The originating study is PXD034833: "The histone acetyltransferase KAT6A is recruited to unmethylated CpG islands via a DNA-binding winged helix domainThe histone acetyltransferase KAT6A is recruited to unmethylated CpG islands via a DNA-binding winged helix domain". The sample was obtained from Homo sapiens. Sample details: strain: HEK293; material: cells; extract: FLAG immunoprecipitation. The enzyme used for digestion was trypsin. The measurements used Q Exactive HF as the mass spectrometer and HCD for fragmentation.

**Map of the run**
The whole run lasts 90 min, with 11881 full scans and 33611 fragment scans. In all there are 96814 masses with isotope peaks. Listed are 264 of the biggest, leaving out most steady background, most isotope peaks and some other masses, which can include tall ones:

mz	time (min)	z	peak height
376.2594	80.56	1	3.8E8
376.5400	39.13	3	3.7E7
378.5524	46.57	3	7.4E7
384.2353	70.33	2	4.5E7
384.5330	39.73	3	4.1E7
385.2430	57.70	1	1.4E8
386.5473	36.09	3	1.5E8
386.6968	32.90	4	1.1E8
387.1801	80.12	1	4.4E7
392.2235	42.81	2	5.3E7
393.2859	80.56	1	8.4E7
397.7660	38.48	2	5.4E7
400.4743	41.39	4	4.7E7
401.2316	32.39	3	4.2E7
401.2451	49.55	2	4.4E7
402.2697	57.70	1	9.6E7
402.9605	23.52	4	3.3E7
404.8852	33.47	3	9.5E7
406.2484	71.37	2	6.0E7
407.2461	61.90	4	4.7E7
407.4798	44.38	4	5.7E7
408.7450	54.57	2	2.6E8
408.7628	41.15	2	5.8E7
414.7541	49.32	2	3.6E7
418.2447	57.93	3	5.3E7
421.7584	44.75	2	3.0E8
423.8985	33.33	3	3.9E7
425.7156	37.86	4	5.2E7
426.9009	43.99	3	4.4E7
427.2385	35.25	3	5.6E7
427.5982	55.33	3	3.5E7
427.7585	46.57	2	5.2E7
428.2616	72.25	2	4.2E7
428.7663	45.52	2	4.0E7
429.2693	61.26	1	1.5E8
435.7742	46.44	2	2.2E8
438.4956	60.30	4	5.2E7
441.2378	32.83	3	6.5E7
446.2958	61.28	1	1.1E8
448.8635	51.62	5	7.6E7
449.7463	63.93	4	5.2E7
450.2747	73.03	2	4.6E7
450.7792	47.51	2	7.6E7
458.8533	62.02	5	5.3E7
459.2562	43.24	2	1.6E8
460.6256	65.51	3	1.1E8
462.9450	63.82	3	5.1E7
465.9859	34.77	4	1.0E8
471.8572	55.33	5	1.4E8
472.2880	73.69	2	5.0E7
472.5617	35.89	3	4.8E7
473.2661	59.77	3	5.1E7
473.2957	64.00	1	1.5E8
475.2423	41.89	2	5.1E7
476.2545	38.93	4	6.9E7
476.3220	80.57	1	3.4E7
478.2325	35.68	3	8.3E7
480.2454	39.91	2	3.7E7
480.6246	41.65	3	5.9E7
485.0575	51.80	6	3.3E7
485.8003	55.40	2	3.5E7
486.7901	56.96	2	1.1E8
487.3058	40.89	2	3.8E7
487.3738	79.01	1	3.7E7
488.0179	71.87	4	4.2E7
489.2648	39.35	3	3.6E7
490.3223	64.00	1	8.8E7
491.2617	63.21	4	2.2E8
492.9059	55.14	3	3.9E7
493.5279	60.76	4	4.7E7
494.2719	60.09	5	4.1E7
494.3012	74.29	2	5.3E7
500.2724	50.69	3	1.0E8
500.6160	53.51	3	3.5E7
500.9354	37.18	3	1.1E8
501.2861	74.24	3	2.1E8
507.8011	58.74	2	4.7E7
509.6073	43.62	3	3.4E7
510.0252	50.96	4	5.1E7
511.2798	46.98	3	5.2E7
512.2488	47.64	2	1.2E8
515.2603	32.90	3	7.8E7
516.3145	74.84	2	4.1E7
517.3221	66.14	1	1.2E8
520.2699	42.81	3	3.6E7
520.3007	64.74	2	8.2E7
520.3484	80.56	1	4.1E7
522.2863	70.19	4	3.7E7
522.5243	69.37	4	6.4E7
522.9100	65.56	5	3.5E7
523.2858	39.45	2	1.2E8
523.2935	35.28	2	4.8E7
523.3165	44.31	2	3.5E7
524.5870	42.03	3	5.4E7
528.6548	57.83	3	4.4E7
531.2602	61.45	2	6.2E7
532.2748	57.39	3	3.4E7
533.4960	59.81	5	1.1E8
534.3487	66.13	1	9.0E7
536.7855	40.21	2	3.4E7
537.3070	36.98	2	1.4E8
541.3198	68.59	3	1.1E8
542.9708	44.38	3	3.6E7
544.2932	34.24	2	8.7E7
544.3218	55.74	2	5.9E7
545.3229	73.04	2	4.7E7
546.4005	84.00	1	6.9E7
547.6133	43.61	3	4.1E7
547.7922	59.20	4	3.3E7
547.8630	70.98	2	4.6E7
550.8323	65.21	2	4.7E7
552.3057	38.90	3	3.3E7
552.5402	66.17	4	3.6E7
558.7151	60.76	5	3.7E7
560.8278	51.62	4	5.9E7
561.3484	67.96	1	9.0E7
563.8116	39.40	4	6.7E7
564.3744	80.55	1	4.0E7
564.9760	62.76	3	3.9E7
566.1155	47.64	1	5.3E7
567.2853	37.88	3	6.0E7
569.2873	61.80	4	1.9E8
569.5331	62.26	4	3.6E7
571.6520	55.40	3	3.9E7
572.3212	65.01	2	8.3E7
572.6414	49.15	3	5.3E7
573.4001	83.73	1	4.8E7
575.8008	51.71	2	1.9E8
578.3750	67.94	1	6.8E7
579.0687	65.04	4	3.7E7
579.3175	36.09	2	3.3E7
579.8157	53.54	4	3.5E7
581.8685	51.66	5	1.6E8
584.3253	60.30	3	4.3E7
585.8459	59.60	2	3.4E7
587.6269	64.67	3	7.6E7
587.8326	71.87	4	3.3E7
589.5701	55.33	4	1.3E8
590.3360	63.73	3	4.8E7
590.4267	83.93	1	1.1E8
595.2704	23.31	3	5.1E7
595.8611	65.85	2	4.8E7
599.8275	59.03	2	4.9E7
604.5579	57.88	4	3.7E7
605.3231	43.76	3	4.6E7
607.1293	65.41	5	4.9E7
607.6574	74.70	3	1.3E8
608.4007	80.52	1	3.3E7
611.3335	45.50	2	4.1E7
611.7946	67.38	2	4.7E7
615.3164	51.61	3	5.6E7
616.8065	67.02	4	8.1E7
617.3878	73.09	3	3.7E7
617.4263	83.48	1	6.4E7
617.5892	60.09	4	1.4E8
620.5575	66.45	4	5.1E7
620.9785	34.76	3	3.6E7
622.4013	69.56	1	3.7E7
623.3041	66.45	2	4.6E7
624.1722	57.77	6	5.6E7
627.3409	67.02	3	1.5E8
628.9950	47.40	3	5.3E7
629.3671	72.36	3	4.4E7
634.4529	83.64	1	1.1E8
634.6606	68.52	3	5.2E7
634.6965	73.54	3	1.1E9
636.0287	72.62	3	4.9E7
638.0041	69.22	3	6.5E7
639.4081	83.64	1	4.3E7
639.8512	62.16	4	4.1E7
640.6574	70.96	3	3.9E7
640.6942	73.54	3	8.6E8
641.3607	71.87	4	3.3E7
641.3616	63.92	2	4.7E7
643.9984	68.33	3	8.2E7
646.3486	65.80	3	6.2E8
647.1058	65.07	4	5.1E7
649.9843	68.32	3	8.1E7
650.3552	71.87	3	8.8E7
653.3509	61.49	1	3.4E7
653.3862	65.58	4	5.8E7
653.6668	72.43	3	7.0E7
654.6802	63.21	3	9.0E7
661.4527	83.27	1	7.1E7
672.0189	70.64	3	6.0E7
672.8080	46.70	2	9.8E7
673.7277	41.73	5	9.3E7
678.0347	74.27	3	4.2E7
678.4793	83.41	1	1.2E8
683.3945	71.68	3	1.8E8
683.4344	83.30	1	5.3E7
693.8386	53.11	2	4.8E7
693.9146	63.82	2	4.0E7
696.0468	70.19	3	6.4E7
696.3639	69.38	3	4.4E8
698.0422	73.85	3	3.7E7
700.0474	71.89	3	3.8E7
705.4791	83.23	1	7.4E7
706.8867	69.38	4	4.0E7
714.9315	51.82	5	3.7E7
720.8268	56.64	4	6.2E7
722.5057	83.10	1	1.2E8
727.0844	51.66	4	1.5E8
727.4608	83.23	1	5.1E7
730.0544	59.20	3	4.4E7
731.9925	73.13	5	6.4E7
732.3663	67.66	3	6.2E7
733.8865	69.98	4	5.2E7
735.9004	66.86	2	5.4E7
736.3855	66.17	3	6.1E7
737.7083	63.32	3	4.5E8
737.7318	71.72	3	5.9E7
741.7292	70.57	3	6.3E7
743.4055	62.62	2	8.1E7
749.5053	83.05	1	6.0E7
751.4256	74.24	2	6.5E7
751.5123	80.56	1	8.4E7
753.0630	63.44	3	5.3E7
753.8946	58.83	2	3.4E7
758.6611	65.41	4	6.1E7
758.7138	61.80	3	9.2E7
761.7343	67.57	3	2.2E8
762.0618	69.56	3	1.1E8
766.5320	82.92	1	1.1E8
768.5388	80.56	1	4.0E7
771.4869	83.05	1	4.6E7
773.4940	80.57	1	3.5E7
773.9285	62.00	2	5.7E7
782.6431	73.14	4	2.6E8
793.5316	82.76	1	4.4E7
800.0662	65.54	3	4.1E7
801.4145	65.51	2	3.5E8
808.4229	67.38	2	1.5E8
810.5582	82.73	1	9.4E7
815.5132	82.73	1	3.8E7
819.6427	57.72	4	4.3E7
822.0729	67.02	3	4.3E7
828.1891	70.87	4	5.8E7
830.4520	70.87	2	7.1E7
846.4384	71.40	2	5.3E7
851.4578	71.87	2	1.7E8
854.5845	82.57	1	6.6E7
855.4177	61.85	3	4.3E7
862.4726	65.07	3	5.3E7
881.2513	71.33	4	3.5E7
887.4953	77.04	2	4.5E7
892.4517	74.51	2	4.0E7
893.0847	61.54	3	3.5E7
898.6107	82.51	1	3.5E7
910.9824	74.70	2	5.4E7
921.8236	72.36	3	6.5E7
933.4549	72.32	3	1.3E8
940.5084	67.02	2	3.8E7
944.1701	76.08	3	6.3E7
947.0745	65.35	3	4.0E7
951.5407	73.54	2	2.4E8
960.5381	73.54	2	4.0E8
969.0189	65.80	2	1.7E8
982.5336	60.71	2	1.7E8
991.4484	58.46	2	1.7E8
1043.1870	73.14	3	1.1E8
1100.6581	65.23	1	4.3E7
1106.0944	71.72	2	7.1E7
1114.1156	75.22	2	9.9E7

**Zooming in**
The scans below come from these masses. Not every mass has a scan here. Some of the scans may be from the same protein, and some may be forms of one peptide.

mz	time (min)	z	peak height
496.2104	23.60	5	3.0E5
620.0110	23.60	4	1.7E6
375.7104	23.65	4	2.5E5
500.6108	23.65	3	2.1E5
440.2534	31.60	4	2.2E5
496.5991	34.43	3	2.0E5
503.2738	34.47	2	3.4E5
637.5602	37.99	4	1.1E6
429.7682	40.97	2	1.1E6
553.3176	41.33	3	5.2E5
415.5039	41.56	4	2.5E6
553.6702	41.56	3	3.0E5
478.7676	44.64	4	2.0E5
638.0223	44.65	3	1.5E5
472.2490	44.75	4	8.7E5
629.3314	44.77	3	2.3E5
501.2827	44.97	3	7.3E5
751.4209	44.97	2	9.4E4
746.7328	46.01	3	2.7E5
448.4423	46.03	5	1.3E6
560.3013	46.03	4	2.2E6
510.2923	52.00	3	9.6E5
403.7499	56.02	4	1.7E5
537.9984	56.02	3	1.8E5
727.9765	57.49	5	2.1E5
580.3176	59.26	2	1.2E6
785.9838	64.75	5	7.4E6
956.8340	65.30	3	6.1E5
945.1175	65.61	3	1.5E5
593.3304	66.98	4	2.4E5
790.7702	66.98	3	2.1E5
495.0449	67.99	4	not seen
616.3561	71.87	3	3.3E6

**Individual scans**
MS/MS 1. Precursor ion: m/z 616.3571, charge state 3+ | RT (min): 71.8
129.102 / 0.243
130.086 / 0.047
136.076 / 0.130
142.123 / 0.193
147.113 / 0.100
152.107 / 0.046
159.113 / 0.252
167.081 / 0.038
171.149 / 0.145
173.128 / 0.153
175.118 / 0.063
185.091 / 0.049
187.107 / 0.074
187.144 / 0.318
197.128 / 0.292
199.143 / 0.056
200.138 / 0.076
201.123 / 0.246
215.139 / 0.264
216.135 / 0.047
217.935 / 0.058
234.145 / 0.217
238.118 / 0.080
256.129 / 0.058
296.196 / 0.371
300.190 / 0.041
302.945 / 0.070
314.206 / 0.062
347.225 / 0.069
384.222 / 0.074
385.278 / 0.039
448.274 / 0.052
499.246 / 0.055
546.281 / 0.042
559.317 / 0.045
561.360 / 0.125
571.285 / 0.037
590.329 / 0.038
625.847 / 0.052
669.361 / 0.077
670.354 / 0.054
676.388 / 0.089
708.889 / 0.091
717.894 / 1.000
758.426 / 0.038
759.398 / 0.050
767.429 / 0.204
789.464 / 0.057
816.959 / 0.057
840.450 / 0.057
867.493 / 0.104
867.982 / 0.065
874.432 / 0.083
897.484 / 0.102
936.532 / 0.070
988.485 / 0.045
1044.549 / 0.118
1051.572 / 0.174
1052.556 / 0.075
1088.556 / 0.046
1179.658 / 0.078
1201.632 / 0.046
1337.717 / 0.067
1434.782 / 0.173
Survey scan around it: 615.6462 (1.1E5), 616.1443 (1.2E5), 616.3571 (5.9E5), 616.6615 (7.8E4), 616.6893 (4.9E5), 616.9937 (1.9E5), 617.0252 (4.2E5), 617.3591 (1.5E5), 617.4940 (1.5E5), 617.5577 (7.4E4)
Ion assignments: y1 +K (147.11); y2 +S (234.15); y3 +L (347.23); y4 +T (448.27); y5 +L (561.36); y6 +D (676.39); y7 +I (789.46); y8 +F (936.53); y9 +D (1051.57); y10 +K (1179.66); y10(2+) (590.33); y11(2+) +A (625.85); y12 +S (1337.72); y12(2+) (669.36); y13 +P (1434.78); y13(2+) (717.89); y14(2+) +V (767.43); y15(2+) +V (816.96); y16(2+) +T (867.49); b2 +IT (215.14); b3 +V (314.21); y1-18 (129.10); y1-17 (130.09); y2-18 (216.14); y13-18(2+) (708.89); y14-18(2+) (758.43); b2-18 (197.13); b3-18 (296.20); a2 (187.14); int(PS-18) (167.08); int(VV-28) (171.15); int(TV-28) (173.13); int(PS) (185.09); int(VV) (199.14); int(AK) (200.14); int(TV) (201.12); int(PSA-18) (238.12); int(PSA) (256.13); int(TVV) (300.19); int(PSAK) (384.22); int(PSAKD) (499.25)
Suggested sequence: ITVVPSAKDFIDLTLSK
Certainty: 99%

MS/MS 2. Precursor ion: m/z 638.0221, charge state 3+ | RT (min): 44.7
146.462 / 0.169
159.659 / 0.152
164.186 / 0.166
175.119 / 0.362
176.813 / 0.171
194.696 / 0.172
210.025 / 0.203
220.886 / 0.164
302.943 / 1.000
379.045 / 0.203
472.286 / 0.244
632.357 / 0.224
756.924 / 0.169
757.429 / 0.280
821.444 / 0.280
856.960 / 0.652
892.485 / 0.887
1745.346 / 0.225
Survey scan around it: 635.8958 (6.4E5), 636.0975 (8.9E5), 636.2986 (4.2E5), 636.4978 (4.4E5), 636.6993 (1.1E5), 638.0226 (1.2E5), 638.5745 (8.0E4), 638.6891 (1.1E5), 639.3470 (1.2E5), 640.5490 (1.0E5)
Ion assignments: y1 +R (175.12); y13(2+) (756.92); y14(2+) +E (821.44); y15(2+) +A (856.96); y16(2+) +A (892.49); y13(2+) isotope (757.43)
Suggested sequence: KAAEAFLRQQQAAPNLR
Certainty: 90%

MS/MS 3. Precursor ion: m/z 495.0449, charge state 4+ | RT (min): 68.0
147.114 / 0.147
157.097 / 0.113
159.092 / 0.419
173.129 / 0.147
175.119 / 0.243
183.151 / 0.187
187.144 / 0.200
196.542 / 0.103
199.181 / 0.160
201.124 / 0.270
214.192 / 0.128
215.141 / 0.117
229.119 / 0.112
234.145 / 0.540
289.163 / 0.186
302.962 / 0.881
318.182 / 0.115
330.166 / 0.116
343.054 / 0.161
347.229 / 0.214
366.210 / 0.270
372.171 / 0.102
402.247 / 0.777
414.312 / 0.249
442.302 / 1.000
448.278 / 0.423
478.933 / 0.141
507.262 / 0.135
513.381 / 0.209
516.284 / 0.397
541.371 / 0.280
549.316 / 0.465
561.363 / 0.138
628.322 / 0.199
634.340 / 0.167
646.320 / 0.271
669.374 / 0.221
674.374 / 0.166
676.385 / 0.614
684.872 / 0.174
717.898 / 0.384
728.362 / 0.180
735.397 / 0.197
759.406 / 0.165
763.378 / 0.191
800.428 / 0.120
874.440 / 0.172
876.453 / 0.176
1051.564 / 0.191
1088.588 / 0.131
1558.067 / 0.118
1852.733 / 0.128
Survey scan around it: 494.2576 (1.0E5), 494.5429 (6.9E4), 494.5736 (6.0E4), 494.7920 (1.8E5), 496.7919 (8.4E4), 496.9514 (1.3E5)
Ion assignments: y1 +K (147.11); y2 +S (234.15); y3 +L (347.23); y4 +T (448.28); y5 +L (561.36); y6 +D (676.39); y9 +DFI (1051.56); y12(2+) +SAK (669.37); y13(2+) +P (717.90); y13(3+) (478.93); b4 (442.30); b5 +V (541.37); a2 (214.19); int(DLT) (330.17); int(PSAKDF) (646.32)
Suggested sequence: KITVVPSAKDFIDLTLSK picked at isotope +2
Certainty: 99%

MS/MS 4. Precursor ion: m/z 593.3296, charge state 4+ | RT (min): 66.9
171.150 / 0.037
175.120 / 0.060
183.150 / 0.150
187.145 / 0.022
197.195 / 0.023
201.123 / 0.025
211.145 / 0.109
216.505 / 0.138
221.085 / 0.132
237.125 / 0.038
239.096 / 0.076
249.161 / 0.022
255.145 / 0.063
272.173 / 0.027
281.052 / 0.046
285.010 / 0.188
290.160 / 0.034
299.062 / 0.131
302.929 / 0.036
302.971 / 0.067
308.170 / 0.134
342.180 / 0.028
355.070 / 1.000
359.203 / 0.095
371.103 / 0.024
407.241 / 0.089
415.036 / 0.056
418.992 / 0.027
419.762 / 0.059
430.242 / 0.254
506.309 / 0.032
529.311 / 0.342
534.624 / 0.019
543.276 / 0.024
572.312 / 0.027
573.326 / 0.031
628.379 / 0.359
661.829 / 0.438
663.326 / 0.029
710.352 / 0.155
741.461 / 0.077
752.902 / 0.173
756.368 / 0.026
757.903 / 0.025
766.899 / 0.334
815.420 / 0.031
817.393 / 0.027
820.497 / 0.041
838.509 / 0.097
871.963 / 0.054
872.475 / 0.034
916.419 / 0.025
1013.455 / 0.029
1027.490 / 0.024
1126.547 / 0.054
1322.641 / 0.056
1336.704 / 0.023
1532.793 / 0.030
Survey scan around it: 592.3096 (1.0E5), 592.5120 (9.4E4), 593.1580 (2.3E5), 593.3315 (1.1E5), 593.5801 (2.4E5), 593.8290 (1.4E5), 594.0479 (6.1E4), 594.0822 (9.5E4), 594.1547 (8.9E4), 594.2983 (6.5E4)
Ion assignments: y1 +R (175.12); y2 +P (272.17); y3 +S (359.20); y4 +A (430.24); y5 +V (529.31); y6 +V (628.38); y7 +I (741.46); y8 +P (838.51); y8(2+) (419.76); b3 +GLH (308.17); b4 +V (407.24); b5 +V (506.31); b12 (1322.64); b12(2+) (661.83); b13(2+) +P (710.35); b14 +L (1532.79); b14(2+) (766.90); b15(2+) +P (815.42); b16(2+) +I (871.96); y2-17 (255.15); y3-17 (342.18); y8-18 (820.50); b3-18 (290.16); b14-18(2+) (757.90); int(PL-28) (183.15); int(PL) (211.15)
Suggested sequence: GLHVVEIREECGPLPIVVASPR
Certainty: 99%

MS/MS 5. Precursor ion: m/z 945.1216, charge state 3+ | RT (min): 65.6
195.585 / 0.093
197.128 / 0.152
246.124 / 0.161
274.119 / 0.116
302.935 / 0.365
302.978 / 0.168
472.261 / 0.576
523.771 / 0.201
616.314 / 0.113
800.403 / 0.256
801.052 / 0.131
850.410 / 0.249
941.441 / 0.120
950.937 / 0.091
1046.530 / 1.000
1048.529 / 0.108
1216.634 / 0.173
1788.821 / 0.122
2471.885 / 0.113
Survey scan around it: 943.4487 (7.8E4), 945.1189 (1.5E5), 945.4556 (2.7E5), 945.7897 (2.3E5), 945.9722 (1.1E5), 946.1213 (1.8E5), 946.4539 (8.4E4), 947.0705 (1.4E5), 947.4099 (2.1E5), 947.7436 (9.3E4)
Ion assignments: y4 (472.26); y6 +GS (616.31); y8 +FS (850.41); y10 +PV (1046.53); y10(2+) (523.77); y12 +GL (1216.63); b2 +SW (274.12); a2 (246.12); int(PV) (197.13)
Suggested sequence: SWSEESLKPSDNEQGLPVFSGSPPMK
Certainty: 60%
Could also be: none of these (40%)

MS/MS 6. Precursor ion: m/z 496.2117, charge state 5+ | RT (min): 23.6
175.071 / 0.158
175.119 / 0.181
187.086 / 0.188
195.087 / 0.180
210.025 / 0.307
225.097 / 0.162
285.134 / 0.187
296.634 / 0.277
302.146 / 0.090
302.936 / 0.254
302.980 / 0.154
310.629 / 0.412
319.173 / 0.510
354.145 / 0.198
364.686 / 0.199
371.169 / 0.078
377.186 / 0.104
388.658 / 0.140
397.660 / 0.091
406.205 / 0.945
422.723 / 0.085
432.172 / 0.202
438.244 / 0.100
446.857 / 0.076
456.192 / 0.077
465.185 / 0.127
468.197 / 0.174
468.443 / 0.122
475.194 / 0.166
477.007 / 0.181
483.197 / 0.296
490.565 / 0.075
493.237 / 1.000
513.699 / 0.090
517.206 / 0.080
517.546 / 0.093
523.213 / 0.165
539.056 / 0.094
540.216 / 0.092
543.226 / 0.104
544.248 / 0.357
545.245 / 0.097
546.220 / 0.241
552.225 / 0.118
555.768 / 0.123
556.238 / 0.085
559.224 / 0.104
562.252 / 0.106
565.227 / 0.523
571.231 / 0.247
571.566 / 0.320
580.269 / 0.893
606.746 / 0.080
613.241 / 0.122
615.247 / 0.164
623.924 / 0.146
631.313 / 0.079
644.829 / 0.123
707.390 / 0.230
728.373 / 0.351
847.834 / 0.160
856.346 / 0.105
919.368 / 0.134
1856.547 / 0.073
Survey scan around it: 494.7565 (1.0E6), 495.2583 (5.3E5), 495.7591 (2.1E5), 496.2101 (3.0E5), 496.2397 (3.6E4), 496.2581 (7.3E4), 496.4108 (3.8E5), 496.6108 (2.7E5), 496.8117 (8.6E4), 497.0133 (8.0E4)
Ion assignments: y1 +R (175.12); y3 +SG (319.17); y4 +S (406.21); y5 +S (493.24); y6 +S (580.27); y12(2+) (556.24); b2 +HG (195.09); b6 (483.20); b7(2+) +H (310.63); b8(2+) +S (354.15); b9(2+) +S (397.66); b13(2+) (615.25); b14(3+) +H (456.19); b15(3+) +G (475.19); b17(3+) +SG (523.21); b18(3+) +S (552.23); b19(2+) +G (856.35); b19(3+) (571.23); y3-17 (302.15); y6-18 (562.25); b6-18 (465.19); b9-18(2+) (388.66); b10-18(2+) (432.17); b11-18(2+) (513.70); b13-17(2+) (606.75); b19-17(2+) (847.83); int(SS) (175.07); int(HS) (225.10); b19(3+) isotope (571.57)
Suggested sequence: HGSGSGHSSSYGQHGSGSGWSSSSGR
Certainty: 99%

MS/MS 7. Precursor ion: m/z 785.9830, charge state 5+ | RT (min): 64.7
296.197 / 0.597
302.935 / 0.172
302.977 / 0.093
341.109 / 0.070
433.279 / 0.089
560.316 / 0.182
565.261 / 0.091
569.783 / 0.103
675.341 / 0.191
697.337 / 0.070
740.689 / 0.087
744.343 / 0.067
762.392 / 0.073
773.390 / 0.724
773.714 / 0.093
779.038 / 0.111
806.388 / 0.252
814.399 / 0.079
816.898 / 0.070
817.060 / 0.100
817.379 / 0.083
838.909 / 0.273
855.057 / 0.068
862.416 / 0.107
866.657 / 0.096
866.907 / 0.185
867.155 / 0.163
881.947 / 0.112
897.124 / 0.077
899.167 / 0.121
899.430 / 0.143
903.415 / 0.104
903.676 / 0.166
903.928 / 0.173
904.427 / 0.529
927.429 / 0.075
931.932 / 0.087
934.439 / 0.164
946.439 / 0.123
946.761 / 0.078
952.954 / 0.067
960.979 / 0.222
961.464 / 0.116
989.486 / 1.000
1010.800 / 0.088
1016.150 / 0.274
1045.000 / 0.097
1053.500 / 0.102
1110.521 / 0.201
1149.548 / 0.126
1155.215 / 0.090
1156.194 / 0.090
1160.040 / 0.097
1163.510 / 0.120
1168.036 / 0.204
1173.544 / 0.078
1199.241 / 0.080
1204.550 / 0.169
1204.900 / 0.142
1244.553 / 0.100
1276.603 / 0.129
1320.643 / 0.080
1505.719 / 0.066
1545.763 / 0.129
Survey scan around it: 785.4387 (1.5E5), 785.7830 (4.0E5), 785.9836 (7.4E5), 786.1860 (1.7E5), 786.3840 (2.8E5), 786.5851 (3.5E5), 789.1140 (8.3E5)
Ion assignments: y5 (560.32); y6 +D (675.34); y7 +M (806.39); y8 +Q (934.44); y11 +EEK (1320.64); y13 +PK (1545.76); y13(2+) (773.39); y14(2+) +M (838.91); y15(2+) +M (904.43); y16(2+) +L (960.98); y17(2+) +G (989.49); y18(2+) +Q (1053.50); y19(2+) +N (1110.52); y19(3+) (740.69); y20(2+) +D (1168.04); y20(3+) (779.04); y22(3+) +DI (855.06); y27(3+) (1016.15); y31(3+) (1155.22); y18-17(2+) (1045.00); b3-18 (296.20)
Suggested sequence: VTLFSDSKPLGSEDIDNQGLMMPKEEKQMDLNTGR picked at isotope +2
Certainty: 90%

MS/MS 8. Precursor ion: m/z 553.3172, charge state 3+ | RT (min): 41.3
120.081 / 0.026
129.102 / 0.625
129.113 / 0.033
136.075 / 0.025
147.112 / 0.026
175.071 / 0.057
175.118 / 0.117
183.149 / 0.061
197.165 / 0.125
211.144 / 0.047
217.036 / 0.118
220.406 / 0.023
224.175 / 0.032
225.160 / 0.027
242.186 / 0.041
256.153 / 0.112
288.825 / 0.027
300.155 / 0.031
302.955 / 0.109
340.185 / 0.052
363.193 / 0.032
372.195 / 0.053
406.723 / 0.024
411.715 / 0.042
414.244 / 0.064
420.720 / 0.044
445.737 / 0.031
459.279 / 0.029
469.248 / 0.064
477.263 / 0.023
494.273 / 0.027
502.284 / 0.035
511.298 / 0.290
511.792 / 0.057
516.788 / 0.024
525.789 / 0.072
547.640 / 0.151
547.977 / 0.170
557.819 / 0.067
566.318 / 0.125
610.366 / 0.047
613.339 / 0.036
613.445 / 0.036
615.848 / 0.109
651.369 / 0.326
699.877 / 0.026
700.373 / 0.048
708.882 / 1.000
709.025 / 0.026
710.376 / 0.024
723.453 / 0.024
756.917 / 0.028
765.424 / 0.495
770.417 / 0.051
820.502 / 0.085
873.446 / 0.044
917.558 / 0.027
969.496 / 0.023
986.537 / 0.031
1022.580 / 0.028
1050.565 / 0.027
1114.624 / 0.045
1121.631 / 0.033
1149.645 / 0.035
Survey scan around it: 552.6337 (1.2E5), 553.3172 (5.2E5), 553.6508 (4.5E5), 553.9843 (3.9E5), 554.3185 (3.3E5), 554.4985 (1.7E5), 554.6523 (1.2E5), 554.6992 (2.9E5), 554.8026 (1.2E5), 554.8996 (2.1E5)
Ion assignments: y1 +R (175.12); y8(2+) (445.74); y9(2+) +L (502.28); y10(2+) +Q (566.32); y11(2+) +V (615.85); y12(2+) +A (651.37); y13(2+) +D (708.88); y14(2+) +I (765.42); b2 +KI (242.19); y8-17 (873.45); y9-17 (986.54); y13-18(2+) (699.88); y13-17(2+) (700.37); y14-17(2+) (756.92); b2-18 (224.18); b2-17 (225.16); b3-17 (340.19); precursor-17(3+) (547.64); int(IDA) (300.16); immonium R (129.11); precursor-17(3+) isotope (547.98)
Suggested sequence: KIDAVQLSNSTVARR
Certainty: 99%

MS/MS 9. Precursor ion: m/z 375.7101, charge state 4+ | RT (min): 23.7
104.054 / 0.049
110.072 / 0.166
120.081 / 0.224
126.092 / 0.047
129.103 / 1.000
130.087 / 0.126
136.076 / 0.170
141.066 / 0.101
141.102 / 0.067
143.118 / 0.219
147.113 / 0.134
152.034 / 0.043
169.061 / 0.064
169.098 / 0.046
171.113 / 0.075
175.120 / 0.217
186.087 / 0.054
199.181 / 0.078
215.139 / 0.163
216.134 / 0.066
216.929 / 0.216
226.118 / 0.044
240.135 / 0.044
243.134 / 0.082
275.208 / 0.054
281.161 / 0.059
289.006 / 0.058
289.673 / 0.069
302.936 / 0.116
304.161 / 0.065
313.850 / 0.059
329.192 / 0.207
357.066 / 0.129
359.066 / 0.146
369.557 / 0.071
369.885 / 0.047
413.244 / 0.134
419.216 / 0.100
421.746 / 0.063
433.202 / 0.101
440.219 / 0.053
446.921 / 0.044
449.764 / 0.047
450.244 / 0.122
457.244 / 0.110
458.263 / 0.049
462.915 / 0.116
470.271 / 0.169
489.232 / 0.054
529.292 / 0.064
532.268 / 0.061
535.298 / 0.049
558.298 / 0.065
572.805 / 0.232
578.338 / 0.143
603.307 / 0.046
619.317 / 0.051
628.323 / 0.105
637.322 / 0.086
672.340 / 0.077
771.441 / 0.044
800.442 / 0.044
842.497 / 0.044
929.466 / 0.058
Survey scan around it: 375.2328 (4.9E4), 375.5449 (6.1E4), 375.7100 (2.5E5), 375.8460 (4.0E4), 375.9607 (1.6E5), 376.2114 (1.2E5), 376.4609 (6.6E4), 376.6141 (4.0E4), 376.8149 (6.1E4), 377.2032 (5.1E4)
Ion assignments: y1 +R (175.12); y3 +GP (329.19); y4 +Q (457.24); y5 +T (558.30); y6 +N (672.34); y7 +K (800.44); y8 +E (929.47); y9(2+) +K (529.29); y10(2+) +S (572.81); y11(2+) +E (637.32); y12(3+) +L (462.92); y4-17 (440.22); y11-18(2+) (628.32); a2 (199.18)
Suggested sequence: ILESKEKNTQGPR
Certainty: 99%

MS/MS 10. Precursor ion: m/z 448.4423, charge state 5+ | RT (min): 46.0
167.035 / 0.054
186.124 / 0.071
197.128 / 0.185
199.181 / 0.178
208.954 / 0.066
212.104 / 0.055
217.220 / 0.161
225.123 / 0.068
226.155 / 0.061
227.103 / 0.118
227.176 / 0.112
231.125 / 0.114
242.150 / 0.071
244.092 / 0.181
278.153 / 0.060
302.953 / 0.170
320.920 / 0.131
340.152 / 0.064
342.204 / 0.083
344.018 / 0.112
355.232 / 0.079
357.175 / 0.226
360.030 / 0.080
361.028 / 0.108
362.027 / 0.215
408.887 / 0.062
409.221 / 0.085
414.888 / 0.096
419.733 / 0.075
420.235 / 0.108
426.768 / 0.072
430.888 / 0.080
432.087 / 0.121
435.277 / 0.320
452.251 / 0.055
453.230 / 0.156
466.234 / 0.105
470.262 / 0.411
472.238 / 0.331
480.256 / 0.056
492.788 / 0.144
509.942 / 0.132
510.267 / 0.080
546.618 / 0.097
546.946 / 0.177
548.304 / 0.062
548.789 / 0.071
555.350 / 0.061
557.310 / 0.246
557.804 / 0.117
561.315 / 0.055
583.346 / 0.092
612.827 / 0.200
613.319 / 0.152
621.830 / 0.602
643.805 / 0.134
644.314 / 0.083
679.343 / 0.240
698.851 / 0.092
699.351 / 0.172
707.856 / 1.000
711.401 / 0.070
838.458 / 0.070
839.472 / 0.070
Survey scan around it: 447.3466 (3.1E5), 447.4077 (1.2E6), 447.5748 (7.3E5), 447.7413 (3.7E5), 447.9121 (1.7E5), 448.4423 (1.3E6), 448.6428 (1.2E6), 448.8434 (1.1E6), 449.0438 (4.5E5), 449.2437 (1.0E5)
Ion assignments: y7(2+) (435.28); y8(2+) +D (492.79); y9(2+) +E (557.31); y10(2+) +E (621.83); y10(3+) (414.89); y11(2+) +D (679.34); y11(3+) (453.23); y12(2+) +G (707.86); y12(3+) (472.24); y13(3+) +L (509.94); b2 +LL (227.18); b3 +Q (355.23); b4 +D (470.26); b5 +L (583.35); b6 +Q (711.40); y2-18 (226.16); y7-17(2+) (426.77); y9-18(2+) (548.30); y9-17(2+) (548.79); y10-18(2+) (612.83); y10-17(2+) (613.32); y12-18(2+) (698.85); y12-17(2+) (699.35); b4-18 (452.25); a2 (199.18); a5 (555.35); int(NP) (212.10); int(LQ) (242.15); int(QD) (244.09); int(LQD) (357.18)
Suggested sequence: LLQDLQLGDEEDARKRNPK
Certainty: 99%

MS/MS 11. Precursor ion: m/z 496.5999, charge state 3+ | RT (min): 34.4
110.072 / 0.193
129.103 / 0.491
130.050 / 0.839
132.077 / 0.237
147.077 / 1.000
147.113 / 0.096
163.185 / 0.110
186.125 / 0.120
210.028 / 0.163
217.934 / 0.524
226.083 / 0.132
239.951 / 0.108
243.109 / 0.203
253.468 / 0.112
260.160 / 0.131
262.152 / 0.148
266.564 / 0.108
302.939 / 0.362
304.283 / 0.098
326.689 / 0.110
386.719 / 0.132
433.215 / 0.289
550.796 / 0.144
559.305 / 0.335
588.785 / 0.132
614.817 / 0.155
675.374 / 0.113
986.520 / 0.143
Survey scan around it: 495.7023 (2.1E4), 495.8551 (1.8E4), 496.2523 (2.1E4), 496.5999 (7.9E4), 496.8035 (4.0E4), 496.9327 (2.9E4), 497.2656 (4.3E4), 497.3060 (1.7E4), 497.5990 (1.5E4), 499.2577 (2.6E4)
Ion assignments: y1 +Q (147.08); y2 +L (260.16); y11(2+) (559.31); b2 +NQ (243.11); b11(2+) (550.80); b12(2+) +Q (614.82); y1-17 (130.05); b2-17 (226.08); int(KG) (186.13)
Suggested sequence: NQKSSLKGAEGQLQ
Certainty: 90%

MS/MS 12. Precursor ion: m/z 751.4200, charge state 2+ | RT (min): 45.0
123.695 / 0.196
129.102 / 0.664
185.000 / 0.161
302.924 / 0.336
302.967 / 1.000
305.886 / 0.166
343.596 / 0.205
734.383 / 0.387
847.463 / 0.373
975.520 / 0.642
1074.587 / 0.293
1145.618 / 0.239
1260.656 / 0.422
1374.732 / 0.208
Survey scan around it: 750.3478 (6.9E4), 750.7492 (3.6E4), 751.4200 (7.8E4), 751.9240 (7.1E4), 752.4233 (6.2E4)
Ion assignments: y7 (734.38); y8 +L (847.46); y9 +Q (975.52); y10 +V (1074.59); y11 +A (1145.62); y12 +D (1260.66)
Suggested sequence: KIDAVQLSNSTVAR
Certainty: 90%

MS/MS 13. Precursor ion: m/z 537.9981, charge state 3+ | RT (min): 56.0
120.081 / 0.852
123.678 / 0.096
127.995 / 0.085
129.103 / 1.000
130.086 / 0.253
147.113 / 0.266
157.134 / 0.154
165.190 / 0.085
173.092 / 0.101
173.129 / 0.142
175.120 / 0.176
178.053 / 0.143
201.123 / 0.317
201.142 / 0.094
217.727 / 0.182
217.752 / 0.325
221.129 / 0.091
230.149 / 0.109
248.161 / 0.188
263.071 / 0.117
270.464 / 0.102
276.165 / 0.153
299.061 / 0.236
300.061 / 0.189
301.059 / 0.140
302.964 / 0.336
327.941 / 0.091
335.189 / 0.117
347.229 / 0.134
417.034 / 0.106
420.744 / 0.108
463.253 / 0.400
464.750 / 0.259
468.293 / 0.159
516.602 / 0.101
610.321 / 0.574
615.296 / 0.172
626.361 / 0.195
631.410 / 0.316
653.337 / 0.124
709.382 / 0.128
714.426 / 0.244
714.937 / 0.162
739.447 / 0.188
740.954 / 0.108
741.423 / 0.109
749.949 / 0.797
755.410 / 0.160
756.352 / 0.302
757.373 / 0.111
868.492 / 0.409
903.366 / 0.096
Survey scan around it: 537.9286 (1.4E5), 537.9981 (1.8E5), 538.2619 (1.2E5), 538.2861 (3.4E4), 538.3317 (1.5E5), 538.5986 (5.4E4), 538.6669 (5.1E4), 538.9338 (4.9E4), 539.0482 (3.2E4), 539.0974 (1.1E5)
Ion assignments: y1 +K (147.11); y2 +T (248.16); y3 +V (347.23); y6 +GKV (631.41); y13(2+) (714.43); y14(2+) +A (749.95); b6 (626.36); b7 +L (739.45); b8 +E (868.49); y1-18 (129.10); y1-17 (130.09); y2-18 (230.15); y14-18(2+) (740.95); b5-18(2+) (276.17); a2 (157.13)
Suggested sequence: IADRLGLELGKVVTK
Certainty: 99%
Another precursor seems to contribute: KTYTFDM[+15.9949]VFGASTK, 3+, precursor 537.93. Ions: y5 (463.25); y6 (610.32); y7 (709.38); b6 (756.35)

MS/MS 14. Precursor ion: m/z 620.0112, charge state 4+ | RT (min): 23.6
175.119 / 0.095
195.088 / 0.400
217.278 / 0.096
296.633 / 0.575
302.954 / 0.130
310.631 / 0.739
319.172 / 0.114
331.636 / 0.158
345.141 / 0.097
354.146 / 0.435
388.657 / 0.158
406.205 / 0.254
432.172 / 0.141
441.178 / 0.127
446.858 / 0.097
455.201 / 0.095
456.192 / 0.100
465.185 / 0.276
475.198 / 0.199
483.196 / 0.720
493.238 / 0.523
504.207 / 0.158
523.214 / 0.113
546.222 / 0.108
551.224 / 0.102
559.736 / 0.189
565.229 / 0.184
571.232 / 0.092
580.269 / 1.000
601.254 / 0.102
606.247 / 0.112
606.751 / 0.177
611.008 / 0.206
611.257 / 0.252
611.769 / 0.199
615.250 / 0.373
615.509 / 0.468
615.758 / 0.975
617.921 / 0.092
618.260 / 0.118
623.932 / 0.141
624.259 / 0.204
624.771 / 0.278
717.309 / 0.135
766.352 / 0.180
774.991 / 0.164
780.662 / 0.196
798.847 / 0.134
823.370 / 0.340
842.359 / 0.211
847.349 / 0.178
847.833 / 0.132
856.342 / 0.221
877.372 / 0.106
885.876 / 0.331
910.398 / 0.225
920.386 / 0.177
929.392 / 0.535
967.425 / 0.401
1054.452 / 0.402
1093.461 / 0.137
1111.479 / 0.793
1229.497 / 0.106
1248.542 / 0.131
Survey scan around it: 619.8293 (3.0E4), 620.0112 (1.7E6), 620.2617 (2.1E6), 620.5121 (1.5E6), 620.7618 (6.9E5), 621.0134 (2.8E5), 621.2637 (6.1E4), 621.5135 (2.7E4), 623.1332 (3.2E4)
The same neutral mass as scan 6, at another charge and at about the same time. Shared peaks include scan 6's b17(3+), b19(2+), b19(3+), y1, y3, y4, y5 and y6.
Ion assignments: y1 +R (175.12); y3 +SG (319.17); y4 +S (406.21); y5 +S (493.24); y6 +S (580.27); y7 +W (766.35); y8 +G (823.37); y9 +S (910.40); y10 +G (967.43); y11 +S (1054.45); y12 +G (1111.48); y13 +H (1248.54); y13(2+) (624.77); y15(2+) +GQ (717.31); y16(2+) +Y (798.85); y17(2+) +S (842.36); y18(2+) +S (885.88); y19(2+) +S (929.39); y25(3+) (780.66); b2 +HG (195.09); b6 (483.20); b7(2+) +H (310.63); b8(2+) +S (354.15); b10(2+) +SS (441.18); b12(2+) +YG (551.22); b13 +Q (1229.50); b13(2+) (615.25); b14(3+) +H (456.19); b15(3+) +G (475.20); b16(3+) +S (504.21); b17(3+) +G (523.21); b19(2+) +SG (856.34); b19(3+) (571.23); y12-18 (1093.46); y19-18(2+) (920.39); b6-18 (465.19); b8-18(2+) (345.14); b9-18(2+) (388.66); b10-18(2+) (432.17); b13-18(2+) (606.25); b19-17(2+) (847.83); a6 (455.20); precursor-18(4+) (615.51); precursor-17(4+) (615.76)
Suggested sequence: HGSGSGHSSSYGQHGSGSGWSSSSGR
Certainty: 99%

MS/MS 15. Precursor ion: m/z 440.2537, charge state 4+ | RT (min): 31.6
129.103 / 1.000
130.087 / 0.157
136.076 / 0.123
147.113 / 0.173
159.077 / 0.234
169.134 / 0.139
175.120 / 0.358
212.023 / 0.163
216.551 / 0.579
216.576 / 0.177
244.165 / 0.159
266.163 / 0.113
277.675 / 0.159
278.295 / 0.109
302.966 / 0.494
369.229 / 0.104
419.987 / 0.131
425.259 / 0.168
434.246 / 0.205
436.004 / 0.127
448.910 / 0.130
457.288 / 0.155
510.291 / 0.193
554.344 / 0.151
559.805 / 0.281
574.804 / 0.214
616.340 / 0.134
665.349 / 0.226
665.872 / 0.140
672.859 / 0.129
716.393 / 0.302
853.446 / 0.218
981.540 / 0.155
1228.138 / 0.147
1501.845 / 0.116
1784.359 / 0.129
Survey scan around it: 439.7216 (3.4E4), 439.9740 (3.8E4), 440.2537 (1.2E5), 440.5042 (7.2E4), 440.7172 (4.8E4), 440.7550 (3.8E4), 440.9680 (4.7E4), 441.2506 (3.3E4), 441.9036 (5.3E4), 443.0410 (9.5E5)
Ion assignments: y1 +R (175.12); y3 +IH (425.26); y5 +YQ (716.39); y6 +H (853.45); y7 +K (981.54); y8(2+) +H (559.81); y9(2+) +I (616.34); y10(2+) +V (665.87); y12(3+) +PT (510.29); precursor-17(4+) (436.00); immonium Y (136.08)
Suggested sequence: KTPTVIHKHYQIHR
Certainty: 99%

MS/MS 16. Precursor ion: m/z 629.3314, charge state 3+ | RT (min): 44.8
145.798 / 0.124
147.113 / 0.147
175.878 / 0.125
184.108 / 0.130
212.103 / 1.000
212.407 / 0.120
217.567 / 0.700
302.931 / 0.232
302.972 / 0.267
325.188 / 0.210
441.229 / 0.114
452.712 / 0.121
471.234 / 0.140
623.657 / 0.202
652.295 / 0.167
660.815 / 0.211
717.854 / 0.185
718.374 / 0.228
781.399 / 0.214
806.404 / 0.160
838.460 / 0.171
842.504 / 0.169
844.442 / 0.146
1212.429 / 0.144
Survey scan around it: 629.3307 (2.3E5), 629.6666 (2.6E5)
Ion assignments: y1 +K (147.11); y6 (718.37); y12(2+) (660.82); y14(2+) +KI (781.40); b2 +PN (212.10); b3 +I (325.19); b15(2+) (806.40); y12-17(2+) (652.30); a2 (184.11); precursor-17(3+) (623.66)
Suggested sequence: PNIKIFSGSSHQDLSQK
Certainty: 90%

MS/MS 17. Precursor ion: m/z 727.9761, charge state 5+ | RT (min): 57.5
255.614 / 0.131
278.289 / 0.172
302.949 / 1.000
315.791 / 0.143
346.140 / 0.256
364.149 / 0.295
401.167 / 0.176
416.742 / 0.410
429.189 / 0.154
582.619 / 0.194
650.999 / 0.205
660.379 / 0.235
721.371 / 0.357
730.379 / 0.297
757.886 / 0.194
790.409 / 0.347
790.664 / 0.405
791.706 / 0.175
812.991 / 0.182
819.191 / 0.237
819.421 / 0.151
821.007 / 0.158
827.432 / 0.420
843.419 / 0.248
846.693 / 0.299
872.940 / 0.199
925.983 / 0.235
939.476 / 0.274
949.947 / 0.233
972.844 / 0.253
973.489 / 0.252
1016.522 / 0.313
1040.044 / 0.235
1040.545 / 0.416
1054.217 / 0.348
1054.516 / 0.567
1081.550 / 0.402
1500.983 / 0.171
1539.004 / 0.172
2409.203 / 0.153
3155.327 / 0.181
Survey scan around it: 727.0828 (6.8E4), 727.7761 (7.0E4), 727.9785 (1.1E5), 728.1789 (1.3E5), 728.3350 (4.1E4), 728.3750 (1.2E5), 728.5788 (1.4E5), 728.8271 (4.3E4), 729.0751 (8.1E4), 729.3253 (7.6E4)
Ion assignments: y7 (843.42); y9 +PN (1054.52); y16(2+) (925.98); y19(2+) +PDV (1081.55); y19(3+) (721.37); y26(3+) (972.84); b3 +FSE (364.15); b3-18 (346.14); int(WNQ) (429.19)
Suggested sequence: FSEILETSSTKLHPDVPTDKNLKPNPNWNQGK picked at isotope +1
Certainty: 60%
Could also be: none of these (40%)

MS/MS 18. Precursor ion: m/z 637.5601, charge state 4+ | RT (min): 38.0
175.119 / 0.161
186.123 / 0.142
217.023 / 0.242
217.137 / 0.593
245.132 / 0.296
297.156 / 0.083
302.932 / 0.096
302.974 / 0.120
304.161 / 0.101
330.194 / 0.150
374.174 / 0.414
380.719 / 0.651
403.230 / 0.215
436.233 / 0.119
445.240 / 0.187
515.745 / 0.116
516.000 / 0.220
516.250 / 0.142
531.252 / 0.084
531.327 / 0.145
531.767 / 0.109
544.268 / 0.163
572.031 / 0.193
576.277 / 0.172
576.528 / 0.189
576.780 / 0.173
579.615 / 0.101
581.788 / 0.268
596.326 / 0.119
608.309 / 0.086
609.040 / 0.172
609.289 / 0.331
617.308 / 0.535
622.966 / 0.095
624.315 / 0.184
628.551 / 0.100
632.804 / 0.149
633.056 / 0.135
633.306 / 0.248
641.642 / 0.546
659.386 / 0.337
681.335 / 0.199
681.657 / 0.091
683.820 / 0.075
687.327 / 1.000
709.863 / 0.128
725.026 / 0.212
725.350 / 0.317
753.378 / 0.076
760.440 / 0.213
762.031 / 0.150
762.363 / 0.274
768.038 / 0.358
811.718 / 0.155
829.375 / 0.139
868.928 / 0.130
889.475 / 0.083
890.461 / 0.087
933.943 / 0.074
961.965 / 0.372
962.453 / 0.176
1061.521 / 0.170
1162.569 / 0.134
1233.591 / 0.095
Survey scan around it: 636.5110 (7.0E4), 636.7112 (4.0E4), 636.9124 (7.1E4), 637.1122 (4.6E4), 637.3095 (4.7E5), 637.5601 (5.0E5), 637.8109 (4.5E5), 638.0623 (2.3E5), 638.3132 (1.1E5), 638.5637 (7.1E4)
Ion assignments: none made
Suggested sequence: unidentified

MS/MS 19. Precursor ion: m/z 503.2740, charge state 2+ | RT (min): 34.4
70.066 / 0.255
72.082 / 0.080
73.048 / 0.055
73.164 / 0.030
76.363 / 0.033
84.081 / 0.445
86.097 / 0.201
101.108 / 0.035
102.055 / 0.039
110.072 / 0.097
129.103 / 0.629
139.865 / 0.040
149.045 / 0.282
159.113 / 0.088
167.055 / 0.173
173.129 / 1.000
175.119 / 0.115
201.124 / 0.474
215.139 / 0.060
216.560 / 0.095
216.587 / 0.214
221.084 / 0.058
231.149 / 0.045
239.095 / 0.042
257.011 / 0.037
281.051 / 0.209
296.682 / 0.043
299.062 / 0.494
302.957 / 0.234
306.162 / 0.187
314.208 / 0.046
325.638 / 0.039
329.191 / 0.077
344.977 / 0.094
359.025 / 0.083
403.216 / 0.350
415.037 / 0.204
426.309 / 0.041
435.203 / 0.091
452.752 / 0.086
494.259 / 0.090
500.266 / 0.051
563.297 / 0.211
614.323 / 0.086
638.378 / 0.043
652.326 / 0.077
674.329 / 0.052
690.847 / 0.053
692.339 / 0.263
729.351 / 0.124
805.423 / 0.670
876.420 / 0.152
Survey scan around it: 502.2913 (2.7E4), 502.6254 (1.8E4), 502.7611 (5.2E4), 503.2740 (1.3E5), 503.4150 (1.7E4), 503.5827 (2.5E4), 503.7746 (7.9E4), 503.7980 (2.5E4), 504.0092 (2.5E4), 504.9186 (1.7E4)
Ion assignments: y1 +R (175.12); y2 +M (306.16); y3 +E (435.20); y4 +K (563.30); y5 +E (692.34); y6 +L (805.42); y6(2+) (403.22); y7(2+) +V (452.75); b2 +TV (201.12); b3 +L (314.21); y5-18 (674.33); a2 (173.13); immonium V (72.08); immonium K-17 (84.08); immonium L/I (86.10); immonium K (101.11); immonium E (102.06)
Suggested sequence: TVLEKEMR
Certainty: 99%
Another precursor seems to contribute: KFDGVEGPR, 2+, precursor 502.76. Ions: y3 (329.19); y6 (614.32); y7 (729.35); y8 (876.42)

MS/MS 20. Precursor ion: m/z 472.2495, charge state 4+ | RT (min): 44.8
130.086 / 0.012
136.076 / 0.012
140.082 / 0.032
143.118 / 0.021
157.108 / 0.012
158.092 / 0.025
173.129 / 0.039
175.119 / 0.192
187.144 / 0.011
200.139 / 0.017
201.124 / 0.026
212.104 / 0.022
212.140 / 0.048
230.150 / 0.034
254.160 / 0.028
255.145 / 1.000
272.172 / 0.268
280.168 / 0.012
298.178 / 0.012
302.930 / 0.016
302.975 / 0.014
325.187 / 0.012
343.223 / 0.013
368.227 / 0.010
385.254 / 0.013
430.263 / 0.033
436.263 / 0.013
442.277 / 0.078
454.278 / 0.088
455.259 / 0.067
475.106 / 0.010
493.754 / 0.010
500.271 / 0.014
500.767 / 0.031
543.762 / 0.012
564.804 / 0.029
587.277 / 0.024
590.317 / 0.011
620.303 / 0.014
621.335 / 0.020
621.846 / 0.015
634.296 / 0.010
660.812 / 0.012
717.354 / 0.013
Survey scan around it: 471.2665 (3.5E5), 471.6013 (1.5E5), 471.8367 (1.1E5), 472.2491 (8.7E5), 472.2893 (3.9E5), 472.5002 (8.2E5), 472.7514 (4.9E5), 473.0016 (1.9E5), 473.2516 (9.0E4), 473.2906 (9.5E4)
The same neutral mass as scan 16, at another charge and at about the same time. Recurring here: that scan's b2, b3 and y12(2+).
Ion assignments: y5 (590.32); y10(2+) (543.76); y11(2+) +S (587.28); y12(2+) +F (660.81); y13(2+) +I (717.35); b2 +PN (212.10); b3 +I (325.19); y1-17 (130.09)
Suggested sequence: PNIKIFSGSSHQDLSQK
Certainty: 90%

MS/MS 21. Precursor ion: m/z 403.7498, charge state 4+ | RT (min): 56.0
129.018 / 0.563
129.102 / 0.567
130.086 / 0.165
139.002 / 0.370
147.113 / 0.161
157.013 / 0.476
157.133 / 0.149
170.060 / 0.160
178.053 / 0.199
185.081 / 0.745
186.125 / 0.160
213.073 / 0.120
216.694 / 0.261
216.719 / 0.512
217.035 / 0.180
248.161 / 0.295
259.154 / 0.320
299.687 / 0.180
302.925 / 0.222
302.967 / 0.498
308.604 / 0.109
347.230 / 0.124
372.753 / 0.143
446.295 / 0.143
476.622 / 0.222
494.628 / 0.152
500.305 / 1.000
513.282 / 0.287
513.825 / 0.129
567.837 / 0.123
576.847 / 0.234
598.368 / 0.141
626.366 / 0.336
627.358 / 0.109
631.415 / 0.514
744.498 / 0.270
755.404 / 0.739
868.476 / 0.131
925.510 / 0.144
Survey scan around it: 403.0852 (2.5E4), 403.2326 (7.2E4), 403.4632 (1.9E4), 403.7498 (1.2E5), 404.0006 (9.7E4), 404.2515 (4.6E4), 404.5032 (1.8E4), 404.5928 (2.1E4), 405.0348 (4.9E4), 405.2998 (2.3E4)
The same neutral mass as scan 13, in a different charge state and at about the same time. The peaks in common include that scan's b6, y1, y2, y3 and y6.
Ion assignments: y1 +K (147.11); y2 +T (248.16); y3 +V (347.23); y4 +V (446.30); y6 +GK (631.42); y7 +L (744.50); y7(2+) (372.75); y13(3+) (476.62); y14(3+) +A (500.31); b6 (626.37); y1-18 (129.10); y1-17 (130.09); a2 (157.13); a6 (598.37)
Suggested sequence: IADRLGLELGKVVTK
Certainty: 98%

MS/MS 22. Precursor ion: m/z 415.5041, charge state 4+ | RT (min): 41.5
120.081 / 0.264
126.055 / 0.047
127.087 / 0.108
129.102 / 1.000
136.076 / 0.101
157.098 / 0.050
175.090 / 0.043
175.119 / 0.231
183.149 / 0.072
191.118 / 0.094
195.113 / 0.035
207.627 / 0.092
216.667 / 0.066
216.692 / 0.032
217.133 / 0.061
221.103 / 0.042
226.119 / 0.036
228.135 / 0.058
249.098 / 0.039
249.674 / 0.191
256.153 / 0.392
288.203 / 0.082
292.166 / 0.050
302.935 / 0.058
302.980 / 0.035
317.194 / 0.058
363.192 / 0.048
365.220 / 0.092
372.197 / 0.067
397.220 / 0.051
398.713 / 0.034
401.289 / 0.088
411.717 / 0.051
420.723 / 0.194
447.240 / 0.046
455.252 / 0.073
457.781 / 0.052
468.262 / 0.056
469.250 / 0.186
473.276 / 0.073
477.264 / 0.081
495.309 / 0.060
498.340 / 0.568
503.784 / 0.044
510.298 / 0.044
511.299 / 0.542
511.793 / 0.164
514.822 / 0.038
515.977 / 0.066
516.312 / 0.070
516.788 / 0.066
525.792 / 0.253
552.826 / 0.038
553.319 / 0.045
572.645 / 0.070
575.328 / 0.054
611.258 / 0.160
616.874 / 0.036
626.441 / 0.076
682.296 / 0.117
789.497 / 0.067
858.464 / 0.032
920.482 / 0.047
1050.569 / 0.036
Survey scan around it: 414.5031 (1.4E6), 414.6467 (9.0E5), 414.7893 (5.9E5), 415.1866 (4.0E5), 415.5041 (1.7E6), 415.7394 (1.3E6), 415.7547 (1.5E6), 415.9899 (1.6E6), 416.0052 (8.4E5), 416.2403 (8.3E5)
Ion assignments: y1 +R (175.12); y2 +L (288.20); y3 +I (401.29); y4 +P (498.34); y4(2+) (249.67); y5 +K (626.44); y6 +Y (789.50); y8(2+) +SL (495.31); y9(2+) +D (552.83); y10(2+) +K (616.87); y12(3+) +AN (473.28); y13(3+) +K (515.98); immonium Y (136.08); y13(3+) isotope (516.31)
Suggested sequence: LKANKDSLYKPILR
Certainty: 99%

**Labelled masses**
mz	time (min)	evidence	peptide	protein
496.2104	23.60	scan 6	HGSGSGHSSSYGQHGSGSGWSSSSGR	HRNR, a contaminant
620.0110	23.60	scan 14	HGSGSGHSSSYGQHGSGSGWSSSSGR	HRNR, a contaminant
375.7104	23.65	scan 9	ILESKEKNTQGPR	GTPBP4
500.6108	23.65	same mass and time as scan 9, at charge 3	ILESKEKNTQGPR	GTPBP4
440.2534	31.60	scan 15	KTPTVIHKHYQIHR	GTPBP4
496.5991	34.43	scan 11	NQKSSLKGAEGQLQ	BMS1
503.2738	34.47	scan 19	TVLEKEMR	GTPBP4
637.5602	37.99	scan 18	unassigned	-
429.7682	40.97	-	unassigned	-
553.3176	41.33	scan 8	KIDAVQLSNSTVARR	ZBED5
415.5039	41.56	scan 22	LKANKDSLYKPILR	BMS1
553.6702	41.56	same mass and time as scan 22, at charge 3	LKANKDSLYKPILR	BMS1
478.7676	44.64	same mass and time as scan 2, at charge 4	KAAEAFLRQQQAAPNLR	BMS1
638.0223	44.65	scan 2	KAAEAFLRQQQAAPNLR	BMS1
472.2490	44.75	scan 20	PNIKIFSGSSHQDLSQK	PRPS1 (or a close relative)
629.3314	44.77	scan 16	PNIKIFSGSSHQDLSQK	PRPS1 (or a close relative)
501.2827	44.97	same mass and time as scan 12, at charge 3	KIDAVQLSNSTVAR	ZBED5
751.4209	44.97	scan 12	KIDAVQLSNSTVAR	ZBED5
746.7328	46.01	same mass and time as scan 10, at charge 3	LLQDLQLGDEEDARKRNPK	BMS1
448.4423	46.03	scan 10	LLQDLQLGDEEDARKRNPK	BMS1
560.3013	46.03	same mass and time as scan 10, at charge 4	LLQDLQLGDEEDARKRNPK	BMS1
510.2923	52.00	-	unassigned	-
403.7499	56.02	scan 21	IADRLGLELGKVVTK	PRPS1 (or a close relative)
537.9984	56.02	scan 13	IADRLGLELGKVVTK	PRPS1 (or a close relative)
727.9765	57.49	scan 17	FSEILETSSTKLHPDVPTDKNLKPNPNWNQGK picked at isotope +1 (uncertain)	BCOR, if the peptide is right
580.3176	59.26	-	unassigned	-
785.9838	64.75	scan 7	VTLFSDSKPLGSEDIDNQGLMMPKEEKQMDLNTGR picked at isotope +2	BMS1
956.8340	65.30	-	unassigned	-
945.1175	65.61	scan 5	SWSEESLKPSDNEQGLPVFSGSPPMK (uncertain)	BCOR, if the peptide is right
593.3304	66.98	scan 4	GLHVVEIREECGPLPIVVASPR	MRPS5
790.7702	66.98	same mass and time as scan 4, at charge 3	GLHVVEIREECGPLPIVVASPR	MRPS5
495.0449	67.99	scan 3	KITVVPSAKDFIDLTLSK picked at isotope +2	GTPBP4
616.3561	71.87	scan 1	ITVVPSAKDFIDLTLSK	GTPBP4

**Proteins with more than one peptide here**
- Scans 1, 3, 9, 15 and 19: 5 peptides of GTP-binding protein 4 (GTPBP4, Q9BZE4). These scans cover residues 8-25, 29-42, 495-507 and 518-525 of its 634 residues.
- Scans 2, 7, 10, 11 and 22: 5 peptides of Ribosome biogenesis protein BMS1 homolog (BMS1, Q14692). These scans cover residues 25-43, 392-426, 674-690, 1143-1156 and 1269-1282 of its 1282 residues.
- Scans 8 and 12: 2 peptides of Zinc finger BED domain-containing protein 5 (ZBED5, Q49AG3). These scans cover residues 237-251 of its 693 residues.
- Scans 13, 16, 20 and 21: 2 peptides of Ribose-phosphate pyrophosphokinase 1 (PRPS1, P60891). These scans cover residues 2-33 of its 318 residues. Each could also come from a close relative.